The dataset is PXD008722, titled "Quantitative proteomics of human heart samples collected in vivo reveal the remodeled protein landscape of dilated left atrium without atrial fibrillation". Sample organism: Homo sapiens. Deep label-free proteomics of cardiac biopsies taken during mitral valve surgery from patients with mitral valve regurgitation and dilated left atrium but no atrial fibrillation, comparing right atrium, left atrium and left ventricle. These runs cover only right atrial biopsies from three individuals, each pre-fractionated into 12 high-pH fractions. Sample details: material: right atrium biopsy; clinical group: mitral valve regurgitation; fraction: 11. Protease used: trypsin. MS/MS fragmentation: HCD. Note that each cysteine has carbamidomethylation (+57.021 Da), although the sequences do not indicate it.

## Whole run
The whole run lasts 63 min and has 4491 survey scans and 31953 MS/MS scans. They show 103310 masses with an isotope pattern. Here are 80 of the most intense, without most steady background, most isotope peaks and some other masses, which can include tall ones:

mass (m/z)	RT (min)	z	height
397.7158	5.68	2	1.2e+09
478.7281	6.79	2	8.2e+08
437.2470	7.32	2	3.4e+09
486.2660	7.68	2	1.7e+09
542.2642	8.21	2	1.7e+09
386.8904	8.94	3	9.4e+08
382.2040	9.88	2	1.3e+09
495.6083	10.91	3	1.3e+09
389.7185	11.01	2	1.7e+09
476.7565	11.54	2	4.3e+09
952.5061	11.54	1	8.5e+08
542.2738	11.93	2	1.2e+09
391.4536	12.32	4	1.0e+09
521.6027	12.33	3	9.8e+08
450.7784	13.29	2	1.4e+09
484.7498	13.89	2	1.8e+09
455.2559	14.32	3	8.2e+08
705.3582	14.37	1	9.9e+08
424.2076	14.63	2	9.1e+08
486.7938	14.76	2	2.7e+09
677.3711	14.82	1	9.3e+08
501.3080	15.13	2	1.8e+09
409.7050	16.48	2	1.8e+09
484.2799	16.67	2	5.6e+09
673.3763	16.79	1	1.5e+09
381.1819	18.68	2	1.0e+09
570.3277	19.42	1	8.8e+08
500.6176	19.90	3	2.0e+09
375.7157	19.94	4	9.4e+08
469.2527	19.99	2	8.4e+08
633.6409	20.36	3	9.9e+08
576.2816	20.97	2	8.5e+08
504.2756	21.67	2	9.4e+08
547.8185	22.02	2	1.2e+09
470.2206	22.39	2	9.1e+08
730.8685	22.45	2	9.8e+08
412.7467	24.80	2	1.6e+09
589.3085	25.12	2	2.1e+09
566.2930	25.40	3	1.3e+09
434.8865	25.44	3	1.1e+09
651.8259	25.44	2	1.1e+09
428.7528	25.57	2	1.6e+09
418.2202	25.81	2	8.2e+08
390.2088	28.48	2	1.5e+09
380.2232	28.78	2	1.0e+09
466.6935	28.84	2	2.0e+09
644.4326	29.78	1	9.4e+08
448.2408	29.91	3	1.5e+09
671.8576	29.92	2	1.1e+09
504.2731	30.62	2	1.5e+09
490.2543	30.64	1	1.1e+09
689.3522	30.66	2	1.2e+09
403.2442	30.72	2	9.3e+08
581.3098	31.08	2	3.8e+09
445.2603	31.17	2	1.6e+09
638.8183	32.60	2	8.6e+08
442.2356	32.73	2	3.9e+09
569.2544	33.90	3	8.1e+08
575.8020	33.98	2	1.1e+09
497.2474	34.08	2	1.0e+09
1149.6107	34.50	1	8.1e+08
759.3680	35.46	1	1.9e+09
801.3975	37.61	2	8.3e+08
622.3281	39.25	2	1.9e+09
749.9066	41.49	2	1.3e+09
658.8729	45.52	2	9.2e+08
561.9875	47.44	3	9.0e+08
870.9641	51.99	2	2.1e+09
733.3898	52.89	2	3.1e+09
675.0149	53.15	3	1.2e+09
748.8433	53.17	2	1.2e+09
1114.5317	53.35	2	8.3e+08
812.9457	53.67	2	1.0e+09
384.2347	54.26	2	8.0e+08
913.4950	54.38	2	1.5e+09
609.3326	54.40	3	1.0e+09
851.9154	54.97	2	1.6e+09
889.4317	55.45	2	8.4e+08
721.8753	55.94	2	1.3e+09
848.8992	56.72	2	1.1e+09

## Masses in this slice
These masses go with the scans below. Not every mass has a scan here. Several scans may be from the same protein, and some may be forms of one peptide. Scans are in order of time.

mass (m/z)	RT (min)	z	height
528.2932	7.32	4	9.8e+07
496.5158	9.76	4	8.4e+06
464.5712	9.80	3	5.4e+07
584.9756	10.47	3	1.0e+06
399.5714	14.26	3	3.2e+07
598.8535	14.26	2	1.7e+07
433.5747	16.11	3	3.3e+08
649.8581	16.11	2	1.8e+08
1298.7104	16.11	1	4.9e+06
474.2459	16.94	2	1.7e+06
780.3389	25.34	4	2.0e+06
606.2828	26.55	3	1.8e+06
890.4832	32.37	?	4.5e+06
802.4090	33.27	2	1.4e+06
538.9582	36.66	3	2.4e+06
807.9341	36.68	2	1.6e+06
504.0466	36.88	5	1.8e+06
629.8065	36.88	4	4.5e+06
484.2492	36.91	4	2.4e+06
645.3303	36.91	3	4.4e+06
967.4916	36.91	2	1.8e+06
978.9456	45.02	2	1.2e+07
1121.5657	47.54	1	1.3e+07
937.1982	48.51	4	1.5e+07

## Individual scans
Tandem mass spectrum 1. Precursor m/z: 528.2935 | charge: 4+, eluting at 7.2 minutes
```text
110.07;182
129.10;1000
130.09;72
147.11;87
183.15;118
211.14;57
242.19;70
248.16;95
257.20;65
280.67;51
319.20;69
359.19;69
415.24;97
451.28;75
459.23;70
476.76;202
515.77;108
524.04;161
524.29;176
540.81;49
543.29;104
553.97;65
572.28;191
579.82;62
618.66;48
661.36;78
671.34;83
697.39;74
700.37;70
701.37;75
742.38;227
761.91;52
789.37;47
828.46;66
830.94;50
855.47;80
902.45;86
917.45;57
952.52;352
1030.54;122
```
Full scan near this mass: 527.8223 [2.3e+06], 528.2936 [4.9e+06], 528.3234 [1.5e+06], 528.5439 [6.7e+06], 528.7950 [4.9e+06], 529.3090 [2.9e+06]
Proposed sequence: KKGHHEAEIKPLAQSHATK - uncertain, 60%; alternatively KKGHHEAELKPLAQSHATK - uncertain, 40%
The I/L forms fit the peaks equally well.
Peak identities for the leading candidate: 147.11 -> y1+ +K; 248.16 -> y2+ +T; 319.20 -> y3+ +A; 543.29 -> y5+ +SH; 671.34 -> y6+ +Q; 742.38 -> y7+ +A; 855.47 -> y8+ +L; 952.52 -> y9+ +P; 476.76 -> y9++; 540.81 -> y10++ +K; 697.39 -> y13++ +AEI; 761.91 -> y14++ +E; 553.97 -> y15+++ +H; 618.66 -> y17+++ +GH; 661.36 -> y18+++ +K; 257.20 -> b2+ +KK; 129.10 -> b2++; 451.28 -> b4+ +GH; 359.19 -> b6++ +HE; 917.45 -> b8+ +AE; 459.23 -> b8++; 1030.54 -> b9+ +I; 515.77 -> b9++; 579.82 -> b10++ +K; 130.09 -> y1-NH3+; 524.04 -> p-NH3++++; 183.15 -> internal PL-CO; 211.14 -> internal PL; 242.19 -> internal IK; 110.07 -> immonium H; 524.29 -> p-NH3++++ M+1

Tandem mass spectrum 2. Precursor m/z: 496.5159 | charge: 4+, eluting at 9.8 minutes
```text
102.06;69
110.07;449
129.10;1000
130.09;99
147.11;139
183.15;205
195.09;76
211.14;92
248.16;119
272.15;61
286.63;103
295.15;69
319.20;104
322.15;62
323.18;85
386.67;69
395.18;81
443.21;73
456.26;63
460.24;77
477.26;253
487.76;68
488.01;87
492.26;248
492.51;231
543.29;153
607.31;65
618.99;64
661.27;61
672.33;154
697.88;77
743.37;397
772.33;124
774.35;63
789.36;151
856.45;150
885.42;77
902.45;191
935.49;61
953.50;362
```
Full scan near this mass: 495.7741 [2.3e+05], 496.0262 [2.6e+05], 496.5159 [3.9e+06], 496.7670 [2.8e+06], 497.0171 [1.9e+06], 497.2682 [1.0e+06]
Proposed sequence: KGHHEAEIKPLAQ[+0.9840]SHATK - uncertain, 50%; alternatively KGHHEAELKPLAQ[+0.9840]SHATK - uncertain, 50%
The I/L forms fit the peaks equally well.
Peak identities for the leading candidate: 147.11 -> y1+ +K; 248.16 -> y2+ +T; 319.20 -> y3+ +A; 456.26 -> y4+ +H; 543.29 -> y5+ +S; 272.15 -> y5++; 672.33 -> y6+ +Q[+0.9840]; 743.37 -> y7+ +A; 856.45 -> y8+ +L; 953.50 -> y9+ +P; 477.26 -> y9++; 697.88 -> y13++; 618.99 -> y17+++; 323.18 -> b3+ +KGH; 460.24 -> b4+ +H; 295.15 -> b5++ +E; 789.36 -> b7+ +AE; 395.18 -> b7++; 902.45 -> b8+ +I; 129.10 -> y1-H2O+; 130.09 -> y1-NH3+; 935.49 -> y9-H2O+; 443.21 -> b4-NH3+; 286.63 -> b5-NH3++; 322.15 -> b6-NH3++; 772.33 -> b7-NH3+; 386.67 -> b7-NH3++; 885.42 -> b8-NH3+; 492.26 -> p-NH3++++; 183.15 -> internal PL-CO; 195.09 -> internal GH; 211.14 -> internal PL; 102.06 -> immonium E; 110.07 -> immonium H; 492.51 -> p-NH3++++ M+1

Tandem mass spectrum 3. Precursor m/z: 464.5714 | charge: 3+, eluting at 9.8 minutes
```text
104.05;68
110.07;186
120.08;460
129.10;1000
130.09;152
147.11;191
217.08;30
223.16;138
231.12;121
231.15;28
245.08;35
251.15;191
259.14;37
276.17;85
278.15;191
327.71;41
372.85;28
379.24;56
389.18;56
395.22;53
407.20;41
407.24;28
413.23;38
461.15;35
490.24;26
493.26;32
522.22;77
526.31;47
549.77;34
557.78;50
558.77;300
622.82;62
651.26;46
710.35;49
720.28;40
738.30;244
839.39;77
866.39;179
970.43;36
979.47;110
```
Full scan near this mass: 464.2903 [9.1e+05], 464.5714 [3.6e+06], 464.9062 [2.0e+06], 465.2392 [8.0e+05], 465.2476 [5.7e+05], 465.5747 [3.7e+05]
Proposed sequence: FKHLKSEDEMK - secure, 99%
Peak identities: 147.11 -> y1+ +K; 278.15 -> y2+ +M; 407.20 -> y3+ +E; 522.22 -> y4+ +D; 651.26 -> y5+ +E; 738.30 -> y6+ +S; 866.39 -> y7+ +K; 979.47 -> y8+ +L; 490.24 -> y8++; 558.77 -> y9++ +H; 372.85 -> y9+++; 622.82 -> y10++ +K; 276.17 -> b2+ +FK; 413.23 -> b3+ +H; 526.31 -> b4+ +L; 327.71 -> b5++ +K; 493.26 -> b8++ +SED; 557.78 -> b9++ +E; 129.10 -> y1-H2O+; 130.09 -> y1-NH3+; 389.18 -> y3-H2O+; 720.28 -> y6-H2O+; 549.77 -> y9-H2O++; 259.14 -> b2-NH3+; 395.22 -> b3-H2O+; 217.08 -> internal SE; 223.16 -> internal HL-CO; 245.08 -> internal ED; 251.15 -> internal HL; 379.24 -> internal KHL; 461.15 -> internal SEDE; 104.05 -> immonium M; 110.07 -> immonium H; 120.08 -> immonium F

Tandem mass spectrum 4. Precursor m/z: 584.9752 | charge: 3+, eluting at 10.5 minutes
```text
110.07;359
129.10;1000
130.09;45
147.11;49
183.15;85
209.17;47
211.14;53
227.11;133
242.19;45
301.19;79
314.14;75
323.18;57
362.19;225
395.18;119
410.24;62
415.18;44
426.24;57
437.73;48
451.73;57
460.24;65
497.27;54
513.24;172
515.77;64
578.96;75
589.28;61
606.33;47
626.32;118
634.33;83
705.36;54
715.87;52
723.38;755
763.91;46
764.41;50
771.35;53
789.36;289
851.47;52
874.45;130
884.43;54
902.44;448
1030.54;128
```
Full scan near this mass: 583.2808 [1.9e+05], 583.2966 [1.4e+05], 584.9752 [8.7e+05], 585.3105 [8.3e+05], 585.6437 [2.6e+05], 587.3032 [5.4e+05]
Proposed sequence: KGHHEAEIKPLAQSHA - uncertain, 50%; alternatively KGHHEAELKPLAQSHA - uncertain, 50%
The I/L forms fit the peaks equally well.
Peak identities for the leading candidate: 227.11 -> y2+ +HA; 314.14 -> y3+ +S; 513.24 -> y5+ +AQ; 626.32 -> y6+ +L; 723.38 -> y7+ +P; 362.19 -> y7++; 851.47 -> y8+ +K; 426.24 -> y8++; 715.87 -> y13++; 323.18 -> b3+ +KGH; 460.24 -> b4+ +H; 589.28 -> b5+ +E; 789.36 -> b7+ +AE; 395.18 -> b7++; 902.44 -> b8+ +I; 451.73 -> b8++; 1030.54 -> b9+ +K; 515.77 -> b9++; 763.91 -> b14++; 705.36 -> y7-H2O+; 771.35 -> b7-H2O+; 884.43 -> b8-H2O+; 874.45 -> a8+; 183.15 -> internal PL-CO; 211.14 -> internal PL; 242.19 -> internal IK; 410.24 -> internal PLAQ; 497.27 -> internal PLAQS; 634.33 -> internal PLAQSH; 110.07 -> immonium H; 764.41 -> b14++ M+1

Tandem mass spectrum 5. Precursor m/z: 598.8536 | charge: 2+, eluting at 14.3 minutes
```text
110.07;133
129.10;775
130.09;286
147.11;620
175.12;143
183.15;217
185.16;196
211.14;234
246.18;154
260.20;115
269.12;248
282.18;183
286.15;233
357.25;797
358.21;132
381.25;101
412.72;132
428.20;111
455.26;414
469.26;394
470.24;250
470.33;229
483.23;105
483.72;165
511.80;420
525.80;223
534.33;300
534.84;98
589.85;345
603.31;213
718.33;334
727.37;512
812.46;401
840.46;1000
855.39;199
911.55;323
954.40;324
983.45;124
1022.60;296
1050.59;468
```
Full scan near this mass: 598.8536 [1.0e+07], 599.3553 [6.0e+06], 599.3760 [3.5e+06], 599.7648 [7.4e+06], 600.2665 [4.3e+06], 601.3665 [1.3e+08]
Proposed sequence: ERPKSELPLK - secure, 99%
Peak identities: 147.11 -> y1+ +K; 260.20 -> y2+ +L; 357.25 -> y3+ +P; 470.33 -> y4+ +L; 911.55 -> y8+; 534.33 -> y9++ +R; 286.15 -> b2+ +ER; 727.37 -> b6+; 840.46 -> b7+ +L; 469.26 -> b8++ +P; 1050.59 -> b9+ +L; 525.80 -> b9++; 129.10 -> y1-H2O+; 130.09 -> y1-NH3+; 269.12 -> b2-NH3+; 812.46 -> a7+; 1022.60 -> a9+; 589.85 -> p-H2O++; 183.15 -> internal LP-CO; 211.14 -> internal LP

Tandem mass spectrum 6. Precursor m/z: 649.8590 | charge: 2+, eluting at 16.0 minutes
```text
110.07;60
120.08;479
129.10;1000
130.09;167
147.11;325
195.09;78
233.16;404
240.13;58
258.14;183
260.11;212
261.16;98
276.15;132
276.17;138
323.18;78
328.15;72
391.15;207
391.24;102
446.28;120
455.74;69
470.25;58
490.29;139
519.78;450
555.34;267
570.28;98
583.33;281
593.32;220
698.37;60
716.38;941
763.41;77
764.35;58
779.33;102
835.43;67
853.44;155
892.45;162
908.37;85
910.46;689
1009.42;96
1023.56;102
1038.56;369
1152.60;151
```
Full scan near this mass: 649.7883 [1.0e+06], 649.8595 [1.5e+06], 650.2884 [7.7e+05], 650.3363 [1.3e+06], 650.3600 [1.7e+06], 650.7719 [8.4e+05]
Proposed sequence: LFKGHPETLEK - secure, 99%
Peak identities: 147.11 -> y1+ +K; 276.15 -> y2+ +E; 490.29 -> y4+ +TL; 716.38 -> y6+ +PE; 853.44 -> y7+ +H; 1038.56 -> y9+ +KG; 519.78 -> y9++; 593.32 -> y10++ +F; 261.16 -> b2+ +LF; 446.28 -> b4+ +KG; 583.33 -> b5+ +H; 455.74 -> b8++ +PET; 1023.56 -> b9+ +L; 1152.60 -> b10+ +E; 129.10 -> y1-H2O+; 130.09 -> y1-NH3+; 258.14 -> y2-H2O+; 698.37 -> y6-H2O+; 835.43 -> y7-H2O+; 233.16 -> a2+; 555.34 -> a5+; 195.09 -> internal GH; 276.17 -> internal FK; 323.18 -> internal KGH; 328.15 -> internal PET; 470.25 -> internal FKGH; 570.28 -> internal PETLE; 110.07 -> immonium H; 120.08 -> immonium F

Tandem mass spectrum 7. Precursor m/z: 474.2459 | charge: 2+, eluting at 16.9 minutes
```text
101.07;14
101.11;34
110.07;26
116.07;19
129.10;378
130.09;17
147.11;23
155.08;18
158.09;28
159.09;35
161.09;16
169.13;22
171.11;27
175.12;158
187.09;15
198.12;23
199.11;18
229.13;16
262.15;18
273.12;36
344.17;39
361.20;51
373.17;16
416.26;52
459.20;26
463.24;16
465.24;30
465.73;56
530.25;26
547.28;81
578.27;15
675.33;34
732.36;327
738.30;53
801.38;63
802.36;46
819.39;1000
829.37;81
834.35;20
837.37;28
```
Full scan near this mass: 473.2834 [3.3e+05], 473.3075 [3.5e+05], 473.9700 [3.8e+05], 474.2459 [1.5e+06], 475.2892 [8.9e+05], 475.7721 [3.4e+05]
Proposed sequence: KSGQWWR - secure, 99%
Peak identities: 175.12 -> y1+ +R; 361.20 -> y2+ +W; 547.28 -> y3+ +W; 675.33 -> y4+ +Q; 732.36 -> y5+ +G; 819.39 -> y6+ +S; 158.09 -> y1-NH3+; 344.17 -> y2-NH3+; 530.25 -> y3-NH3+; 801.38 -> y6-H2O+; 802.36 -> y6-NH3+; 198.12 -> b2-H2O+; 199.11 -> b2-NH3+; 101.11 -> a1+; 465.24 -> p-H2O++; 465.73 -> p-NH3++; 273.12 -> internal SGQ; 373.17 -> internal WW; 459.20 -> internal SGQW; 101.07 -> immonium Q; 159.09 -> immonium W

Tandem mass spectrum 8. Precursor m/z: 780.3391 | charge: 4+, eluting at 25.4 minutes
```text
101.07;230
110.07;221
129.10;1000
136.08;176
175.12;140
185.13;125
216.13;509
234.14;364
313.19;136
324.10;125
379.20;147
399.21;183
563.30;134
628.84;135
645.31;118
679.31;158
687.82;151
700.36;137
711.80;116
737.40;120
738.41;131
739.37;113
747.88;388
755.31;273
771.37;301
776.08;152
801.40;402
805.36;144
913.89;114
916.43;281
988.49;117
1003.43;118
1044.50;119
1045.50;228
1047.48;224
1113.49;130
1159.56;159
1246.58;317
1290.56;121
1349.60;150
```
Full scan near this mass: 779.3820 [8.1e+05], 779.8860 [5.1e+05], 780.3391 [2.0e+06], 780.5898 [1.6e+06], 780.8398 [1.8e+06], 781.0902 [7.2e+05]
Proposed sequence: SKYCTETSGVHGDSPYGSGTMDTHSLESK - secure, 99%
Peak identities: 234.14 -> y2+ +SK; 563.30 -> y5+ +SLE; 700.36 -> y6+ +H; 801.40 -> y7+ +T; 916.43 -> y8+ +D; 1047.48 -> y9+ +M; 1349.60 -> y13+; 805.36 -> y15++ +PY; 1003.43 -> y19++; 1290.56 -> y25++; 216.13 -> b2+ +SK; 379.20 -> b3+ +Y; 1113.49 -> b10+; 711.80 -> b13++ +HGD; 755.31 -> b14++ +S; 913.89 -> b17++ +PYG; 129.10 -> y1-H2O+; 776.08 -> p-NH3++++; 324.10 -> internal YC; 110.07 -> immonium H; 136.08 -> immonium Y
Probably mixed in: LAQSNGWGVM[+15.9949]VSHR (2+), giving 175.12 -> y1+; 185.13 -> b2+; 313.19 -> b3+; 399.21 -> y3+; 645.31 -> y5+; 1044.50 -> y9+; 1159.56 -> b11+

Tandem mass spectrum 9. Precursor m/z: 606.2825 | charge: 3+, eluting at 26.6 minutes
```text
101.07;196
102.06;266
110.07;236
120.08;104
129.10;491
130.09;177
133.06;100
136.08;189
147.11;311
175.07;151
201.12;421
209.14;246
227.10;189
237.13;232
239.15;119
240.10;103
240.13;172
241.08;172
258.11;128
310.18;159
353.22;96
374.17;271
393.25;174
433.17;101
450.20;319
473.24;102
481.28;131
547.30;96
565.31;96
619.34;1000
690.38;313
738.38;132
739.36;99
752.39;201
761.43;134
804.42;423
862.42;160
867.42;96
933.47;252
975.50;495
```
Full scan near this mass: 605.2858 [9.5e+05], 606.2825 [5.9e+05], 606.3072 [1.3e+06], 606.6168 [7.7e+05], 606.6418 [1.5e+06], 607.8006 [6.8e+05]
Proposed sequence: DSDYLKNDNPEEHLK - uncertain, 60%
Peak identities: 147.11 -> y1+ +K; 752.39 -> y6+; 129.10 -> y1-H2O+; 130.09 -> y1-NH3+; 175.07 -> a2+; 102.06 -> immonium E; 110.07 -> immonium H; 136.08 -> immonium Y

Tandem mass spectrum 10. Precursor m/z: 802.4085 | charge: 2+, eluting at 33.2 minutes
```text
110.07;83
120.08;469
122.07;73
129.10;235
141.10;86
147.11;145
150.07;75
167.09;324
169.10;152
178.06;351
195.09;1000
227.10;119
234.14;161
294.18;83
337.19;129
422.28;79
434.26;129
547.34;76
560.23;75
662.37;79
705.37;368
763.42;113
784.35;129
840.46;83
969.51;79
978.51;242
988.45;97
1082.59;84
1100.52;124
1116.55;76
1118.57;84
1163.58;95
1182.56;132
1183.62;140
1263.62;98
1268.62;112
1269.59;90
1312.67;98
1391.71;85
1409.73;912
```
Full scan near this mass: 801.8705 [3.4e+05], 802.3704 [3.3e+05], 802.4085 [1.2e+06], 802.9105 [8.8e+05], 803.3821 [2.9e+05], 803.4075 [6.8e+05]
Proposed sequence: GHPETLEK[+27.9949]FDKFK - probable, 85%
Peak identities: 147.11 -> y1+ +K; 294.18 -> y2+ +F; 422.28 -> y3+ +K; 840.46 -> y6+ +K[+27.9949]FD; 969.51 -> y7+ +E; 1082.59 -> y8+ +L; 1312.67 -> y10+ +ET; 1409.73 -> y11+ +P; 705.37 -> y11++; 195.09 -> b2+ +GH; 129.10 -> y1-H2O+; 1391.71 -> y11-H2O+; 167.09 -> a2+; 227.10 -> internal PE; 110.07 -> immonium H; 120.08 -> immonium F

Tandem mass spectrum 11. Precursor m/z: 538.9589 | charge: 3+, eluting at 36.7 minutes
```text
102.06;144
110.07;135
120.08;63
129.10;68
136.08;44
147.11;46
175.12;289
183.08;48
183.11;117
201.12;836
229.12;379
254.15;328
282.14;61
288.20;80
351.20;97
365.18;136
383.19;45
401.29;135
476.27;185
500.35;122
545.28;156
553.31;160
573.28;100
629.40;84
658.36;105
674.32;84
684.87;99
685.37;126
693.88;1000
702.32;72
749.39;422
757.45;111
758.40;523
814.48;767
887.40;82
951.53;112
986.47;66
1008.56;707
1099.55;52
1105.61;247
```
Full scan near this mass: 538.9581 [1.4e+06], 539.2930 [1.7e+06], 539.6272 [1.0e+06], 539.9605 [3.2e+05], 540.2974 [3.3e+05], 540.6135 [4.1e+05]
Proposed sequence: VEAD[-18.0106]IPGHGQEVLIR - probable, 85%
Peak identities: 175.12 -> y1+ +R; 288.20 -> y2+ +I; 401.29 -> y3+ +L; 500.35 -> y4+ +V; 629.40 -> y5+ +E; 757.45 -> y6+ +Q; 814.48 -> y7+ +G; 951.53 -> y8+ +H; 476.27 -> y8++; 1008.56 -> y9+ +G; 1105.61 -> y10+ +P; 553.31 -> y10++; 658.36 -> y12++ +D[-18.0106]I; 693.88 -> y13++ +A; 758.40 -> y14++ +E; 229.12 -> b2+ +VE; 986.47 -> b10+; 684.87 -> y13-H2O++; 749.39 -> y14-H2O++; 282.14 -> b3-H2O+; 201.12 -> a2+; 365.18 -> internal D[-18.0106]IPG; 102.06 -> immonium E; 110.07 -> immonium H; 685.37 -> y13-H2O++ M+1

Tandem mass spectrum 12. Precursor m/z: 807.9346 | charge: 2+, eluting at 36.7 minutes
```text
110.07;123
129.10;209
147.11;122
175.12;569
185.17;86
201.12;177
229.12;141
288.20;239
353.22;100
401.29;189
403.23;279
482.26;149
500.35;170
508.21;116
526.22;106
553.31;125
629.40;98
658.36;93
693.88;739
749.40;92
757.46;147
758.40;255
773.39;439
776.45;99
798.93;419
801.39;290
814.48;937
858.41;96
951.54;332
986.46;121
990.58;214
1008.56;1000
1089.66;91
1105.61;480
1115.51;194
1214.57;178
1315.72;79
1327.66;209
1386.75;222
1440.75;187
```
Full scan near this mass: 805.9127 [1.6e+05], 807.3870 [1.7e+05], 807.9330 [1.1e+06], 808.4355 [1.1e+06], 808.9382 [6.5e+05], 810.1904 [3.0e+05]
The same neutral mass as scan 11, at another charge and at about the same time. Shared peaks include scan 11's y7+, y8+, y9+, y10+, y10++, y12++, y13++ and y14++.
Proposed sequence: VEAD[-18.0106]IPGHGQEVLIR - probable, 90%
Peak identities: 175.12 -> y1+ +R; 288.20 -> y2+ +I; 401.29 -> y3+ +L; 500.35 -> y4+ +V; 629.40 -> y5+ +E; 757.46 -> y6+ +Q; 814.48 -> y7+ +G; 951.54 -> y8+ +H; 1008.56 -> y9+ +G; 1105.61 -> y10+ +P; 553.31 -> y10++; 1315.72 -> y12+ +D[-18.0106]I; 658.36 -> y12++; 1386.75 -> y13+ +A; 693.88 -> y13++; 758.40 -> y14++ +E; 229.12 -> b2+ +VE; 801.39 -> b8+; 858.41 -> b9+ +G; 986.46 -> b10+ +Q; 1115.51 -> b11+ +E; 1214.57 -> b12+ +V; 1327.66 -> b13+ +L; 1440.75 -> b14+ +I; 749.40 -> y14-H2O++; 201.12 -> a2+; 773.39 -> a8+; 798.93 -> p-H2O++; 110.07 -> immonium H

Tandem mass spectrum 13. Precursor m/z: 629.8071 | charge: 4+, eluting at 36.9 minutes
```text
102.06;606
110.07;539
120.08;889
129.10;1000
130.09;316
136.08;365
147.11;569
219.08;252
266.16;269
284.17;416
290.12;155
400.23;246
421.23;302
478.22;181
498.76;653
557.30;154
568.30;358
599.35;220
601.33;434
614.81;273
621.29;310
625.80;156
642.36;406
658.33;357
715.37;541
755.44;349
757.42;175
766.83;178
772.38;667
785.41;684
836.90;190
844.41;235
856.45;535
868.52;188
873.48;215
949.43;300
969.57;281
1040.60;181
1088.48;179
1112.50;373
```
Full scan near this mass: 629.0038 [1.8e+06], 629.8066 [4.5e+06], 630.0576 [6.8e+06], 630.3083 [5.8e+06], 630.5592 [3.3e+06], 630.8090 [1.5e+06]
Proposed sequence: IRLSEGEAKEDSLDEEFFHHK - secure, 99%
Peak identities: 147.11 -> y1+ +K; 284.17 -> y2+ +H; 421.23 -> y3+ +H; 568.30 -> y4+ +F; 715.37 -> y5+ +F; 844.41 -> y6+ +E; 1088.48 -> y8+ +DE; 766.83 -> y12++; 599.35 -> b5+; 785.41 -> b7+ +GE; 856.45 -> b8+ +A; 557.30 -> b10++ +KE; 614.81 -> b11++ +D; 658.33 -> b12++ +S; 772.38 -> b14++ +LD; 836.90 -> b15++ +E; 129.10 -> y1-H2O+; 130.09 -> y1-NH3+; 266.16 -> y2-H2O+; 478.22 -> y7-H2O++; 757.42 -> a7+; 102.06 -> immonium E; 110.07 -> immonium H; 120.08 -> immonium F
Probably mixed in: M[+15.9949]AATLILEPAGR (2+), giving 219.08 -> b2+; 290.12 -> b3+; 400.23 -> y4+; 642.36 -> y6+; 755.44 -> y7+; 868.52 -> y8+; 969.57 -> y9+; 1040.60 -> y10+

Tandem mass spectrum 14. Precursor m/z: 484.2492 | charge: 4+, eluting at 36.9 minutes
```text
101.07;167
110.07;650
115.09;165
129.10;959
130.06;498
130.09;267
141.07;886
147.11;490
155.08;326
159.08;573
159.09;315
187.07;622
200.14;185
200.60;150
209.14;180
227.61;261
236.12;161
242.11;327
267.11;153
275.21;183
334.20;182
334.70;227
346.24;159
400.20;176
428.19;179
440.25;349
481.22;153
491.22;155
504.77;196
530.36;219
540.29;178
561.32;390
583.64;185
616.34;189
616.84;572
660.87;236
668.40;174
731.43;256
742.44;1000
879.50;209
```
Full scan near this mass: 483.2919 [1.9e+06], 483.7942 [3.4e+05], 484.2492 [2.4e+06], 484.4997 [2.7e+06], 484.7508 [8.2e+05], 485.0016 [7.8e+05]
Proposed sequence: ADPGSWAQLEHPDALAKK - secure, 99%
Peak identities: 147.11 -> y1+ +K; 275.21 -> y2+ +K; 346.24 -> y3+ +A; 530.36 -> y5+ +AL; 742.44 -> y7+ +PD; 879.50 -> y8+ +H; 440.25 -> y8++; 504.77 -> y9++ +E; 561.32 -> y10++ +L; 660.87 -> y12++ +AQ; 187.07 -> b2+ +AD; 129.10 -> y1-H2O+; 130.09 -> y1-NH3+; 616.34 -> y11-H2O++; 616.84 -> y11-NH3++; 159.08 -> a2+; 155.08 -> internal PG; 200.14 -> internal AK; 242.11 -> internal PGS; 267.11 -> internal EH; 428.19 -> internal PGSW; 101.07 -> immonium Q; 110.07 -> immonium H; 159.09 -> immonium W

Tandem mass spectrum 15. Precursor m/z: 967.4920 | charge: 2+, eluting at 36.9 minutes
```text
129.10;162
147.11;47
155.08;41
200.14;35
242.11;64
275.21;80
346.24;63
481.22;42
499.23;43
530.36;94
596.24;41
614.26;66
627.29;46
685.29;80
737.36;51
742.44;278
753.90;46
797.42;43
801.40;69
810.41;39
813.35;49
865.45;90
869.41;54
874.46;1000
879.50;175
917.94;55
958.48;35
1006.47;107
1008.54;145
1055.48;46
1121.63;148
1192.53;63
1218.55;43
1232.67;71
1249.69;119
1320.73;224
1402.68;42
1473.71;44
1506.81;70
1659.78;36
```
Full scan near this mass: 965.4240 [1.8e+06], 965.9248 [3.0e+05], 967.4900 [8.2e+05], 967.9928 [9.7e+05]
The same neutral mass as scan 14, in a different charge state and at about the same time. The peaks in common include scan 14's y1+, y2+, y3+, y5+, y7+ and y8+.
Proposed sequence: ADPGSWAQLEHPDALAKK - secure, 99%
Peak identities: 147.11 -> y1+ +K; 275.21 -> y2+ +K; 346.24 -> y3+ +A; 530.36 -> y5+ +AL; 742.44 -> y7+ +PD; 879.50 -> y8+ +H; 1008.54 -> y9+ +E; 1121.63 -> y10+ +L; 1249.69 -> y11+ +Q; 1320.73 -> y12+ +A; 1506.81 -> y13+ +W; 753.90 -> y13++; 797.42 -> y14++ +S; 874.46 -> y16++ +PG; 614.26 -> b6+; 685.29 -> b7+ +A; 813.35 -> b8+ +Q; 1055.48 -> b10+ +LE; 1192.53 -> b11+ +H; 1659.78 -> b16+; 129.10 -> y1-H2O+; 1232.67 -> y11-NH3+; 865.45 -> y16-H2O++; 596.24 -> b6-H2O+; 958.48 -> p-H2O++; 155.08 -> internal PG; 200.14 -> internal AK; 242.11 -> internal PGS; 499.23 -> internal PGSWA; 627.29 -> internal PGSWAQ

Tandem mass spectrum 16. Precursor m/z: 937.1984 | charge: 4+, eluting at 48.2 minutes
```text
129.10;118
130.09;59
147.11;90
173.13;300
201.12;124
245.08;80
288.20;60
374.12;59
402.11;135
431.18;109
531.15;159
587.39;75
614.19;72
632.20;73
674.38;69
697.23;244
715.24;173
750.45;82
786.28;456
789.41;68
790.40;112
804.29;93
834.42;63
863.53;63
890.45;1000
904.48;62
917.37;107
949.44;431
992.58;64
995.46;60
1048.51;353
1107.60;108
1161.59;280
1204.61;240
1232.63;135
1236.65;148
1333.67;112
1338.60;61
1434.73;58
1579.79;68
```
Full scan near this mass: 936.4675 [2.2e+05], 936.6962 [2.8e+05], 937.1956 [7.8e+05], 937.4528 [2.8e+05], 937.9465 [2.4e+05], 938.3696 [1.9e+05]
Proposed sequence: none found

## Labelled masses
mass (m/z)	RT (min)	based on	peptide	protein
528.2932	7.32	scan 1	KKGHHEAEIKPLAQSHATK (I or L uncertain)	MB
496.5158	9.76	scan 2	KGHHEAEIKPLAQ[+0.9840]SHATK (I or L uncertain)	MB
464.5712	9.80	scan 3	FKHLKSEDEMK	MB
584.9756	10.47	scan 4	KGHHEAEIKPLAQSHA (I or L uncertain)	MB
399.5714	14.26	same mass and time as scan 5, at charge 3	ERPKSELPLK	ITGB1BP2
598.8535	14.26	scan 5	ERPKSELPLK	ITGB1BP2
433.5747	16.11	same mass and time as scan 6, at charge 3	LFKGHPETLEK	MB
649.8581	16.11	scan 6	LFKGHPETLEK	MB
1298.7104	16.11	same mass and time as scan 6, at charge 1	LFKGHPETLEK	MB
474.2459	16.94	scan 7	KSGQWWR	SLC25A24
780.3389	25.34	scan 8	SKYCTETSGVHGDSPYGSGTMDTHSLESK	SVIL
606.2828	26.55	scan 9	DSDYLKNDNPEEHLK (uncertain)	MIA3, if the peptide is right
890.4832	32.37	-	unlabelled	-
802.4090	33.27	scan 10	GHPETLEK[+27.9949]FDKFK	MB
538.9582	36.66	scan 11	VEAD[-18.0106]IPGHGQEVLIR	MB
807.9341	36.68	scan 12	VEAD[-18.0106]IPGHGQEVLIR	MB
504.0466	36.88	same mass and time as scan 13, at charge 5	IRLSEGEAKEDSLDEEFFHHK	MIA3
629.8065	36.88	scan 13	IRLSEGEAKEDSLDEEFFHHK	MIA3
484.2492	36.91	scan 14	ADPGSWAQLEHPDALAKK	ITGB1BP2
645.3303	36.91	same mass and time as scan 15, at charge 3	ADPGSWAQLEHPDALAKK	ITGB1BP2
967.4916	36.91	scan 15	ADPGSWAQLEHPDALAKK	ITGB1BP2
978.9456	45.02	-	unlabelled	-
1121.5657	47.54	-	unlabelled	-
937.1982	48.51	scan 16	unlabelled	-

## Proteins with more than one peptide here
- Scans 1, 2, 3, 4, 6, 10, 11 and 12: 7 peptides of Myoglobin (MB, P02144). These scans cover residues 18-57 and 79-97 of its 154 residues.
- Scans 5, 14 and 15: 2 peptides of Integrin beta-1-binding protein 2 (ITGB1BP2, Q9UKP3). These scans cover residues 103-112 and 295-312 of its 347 residues.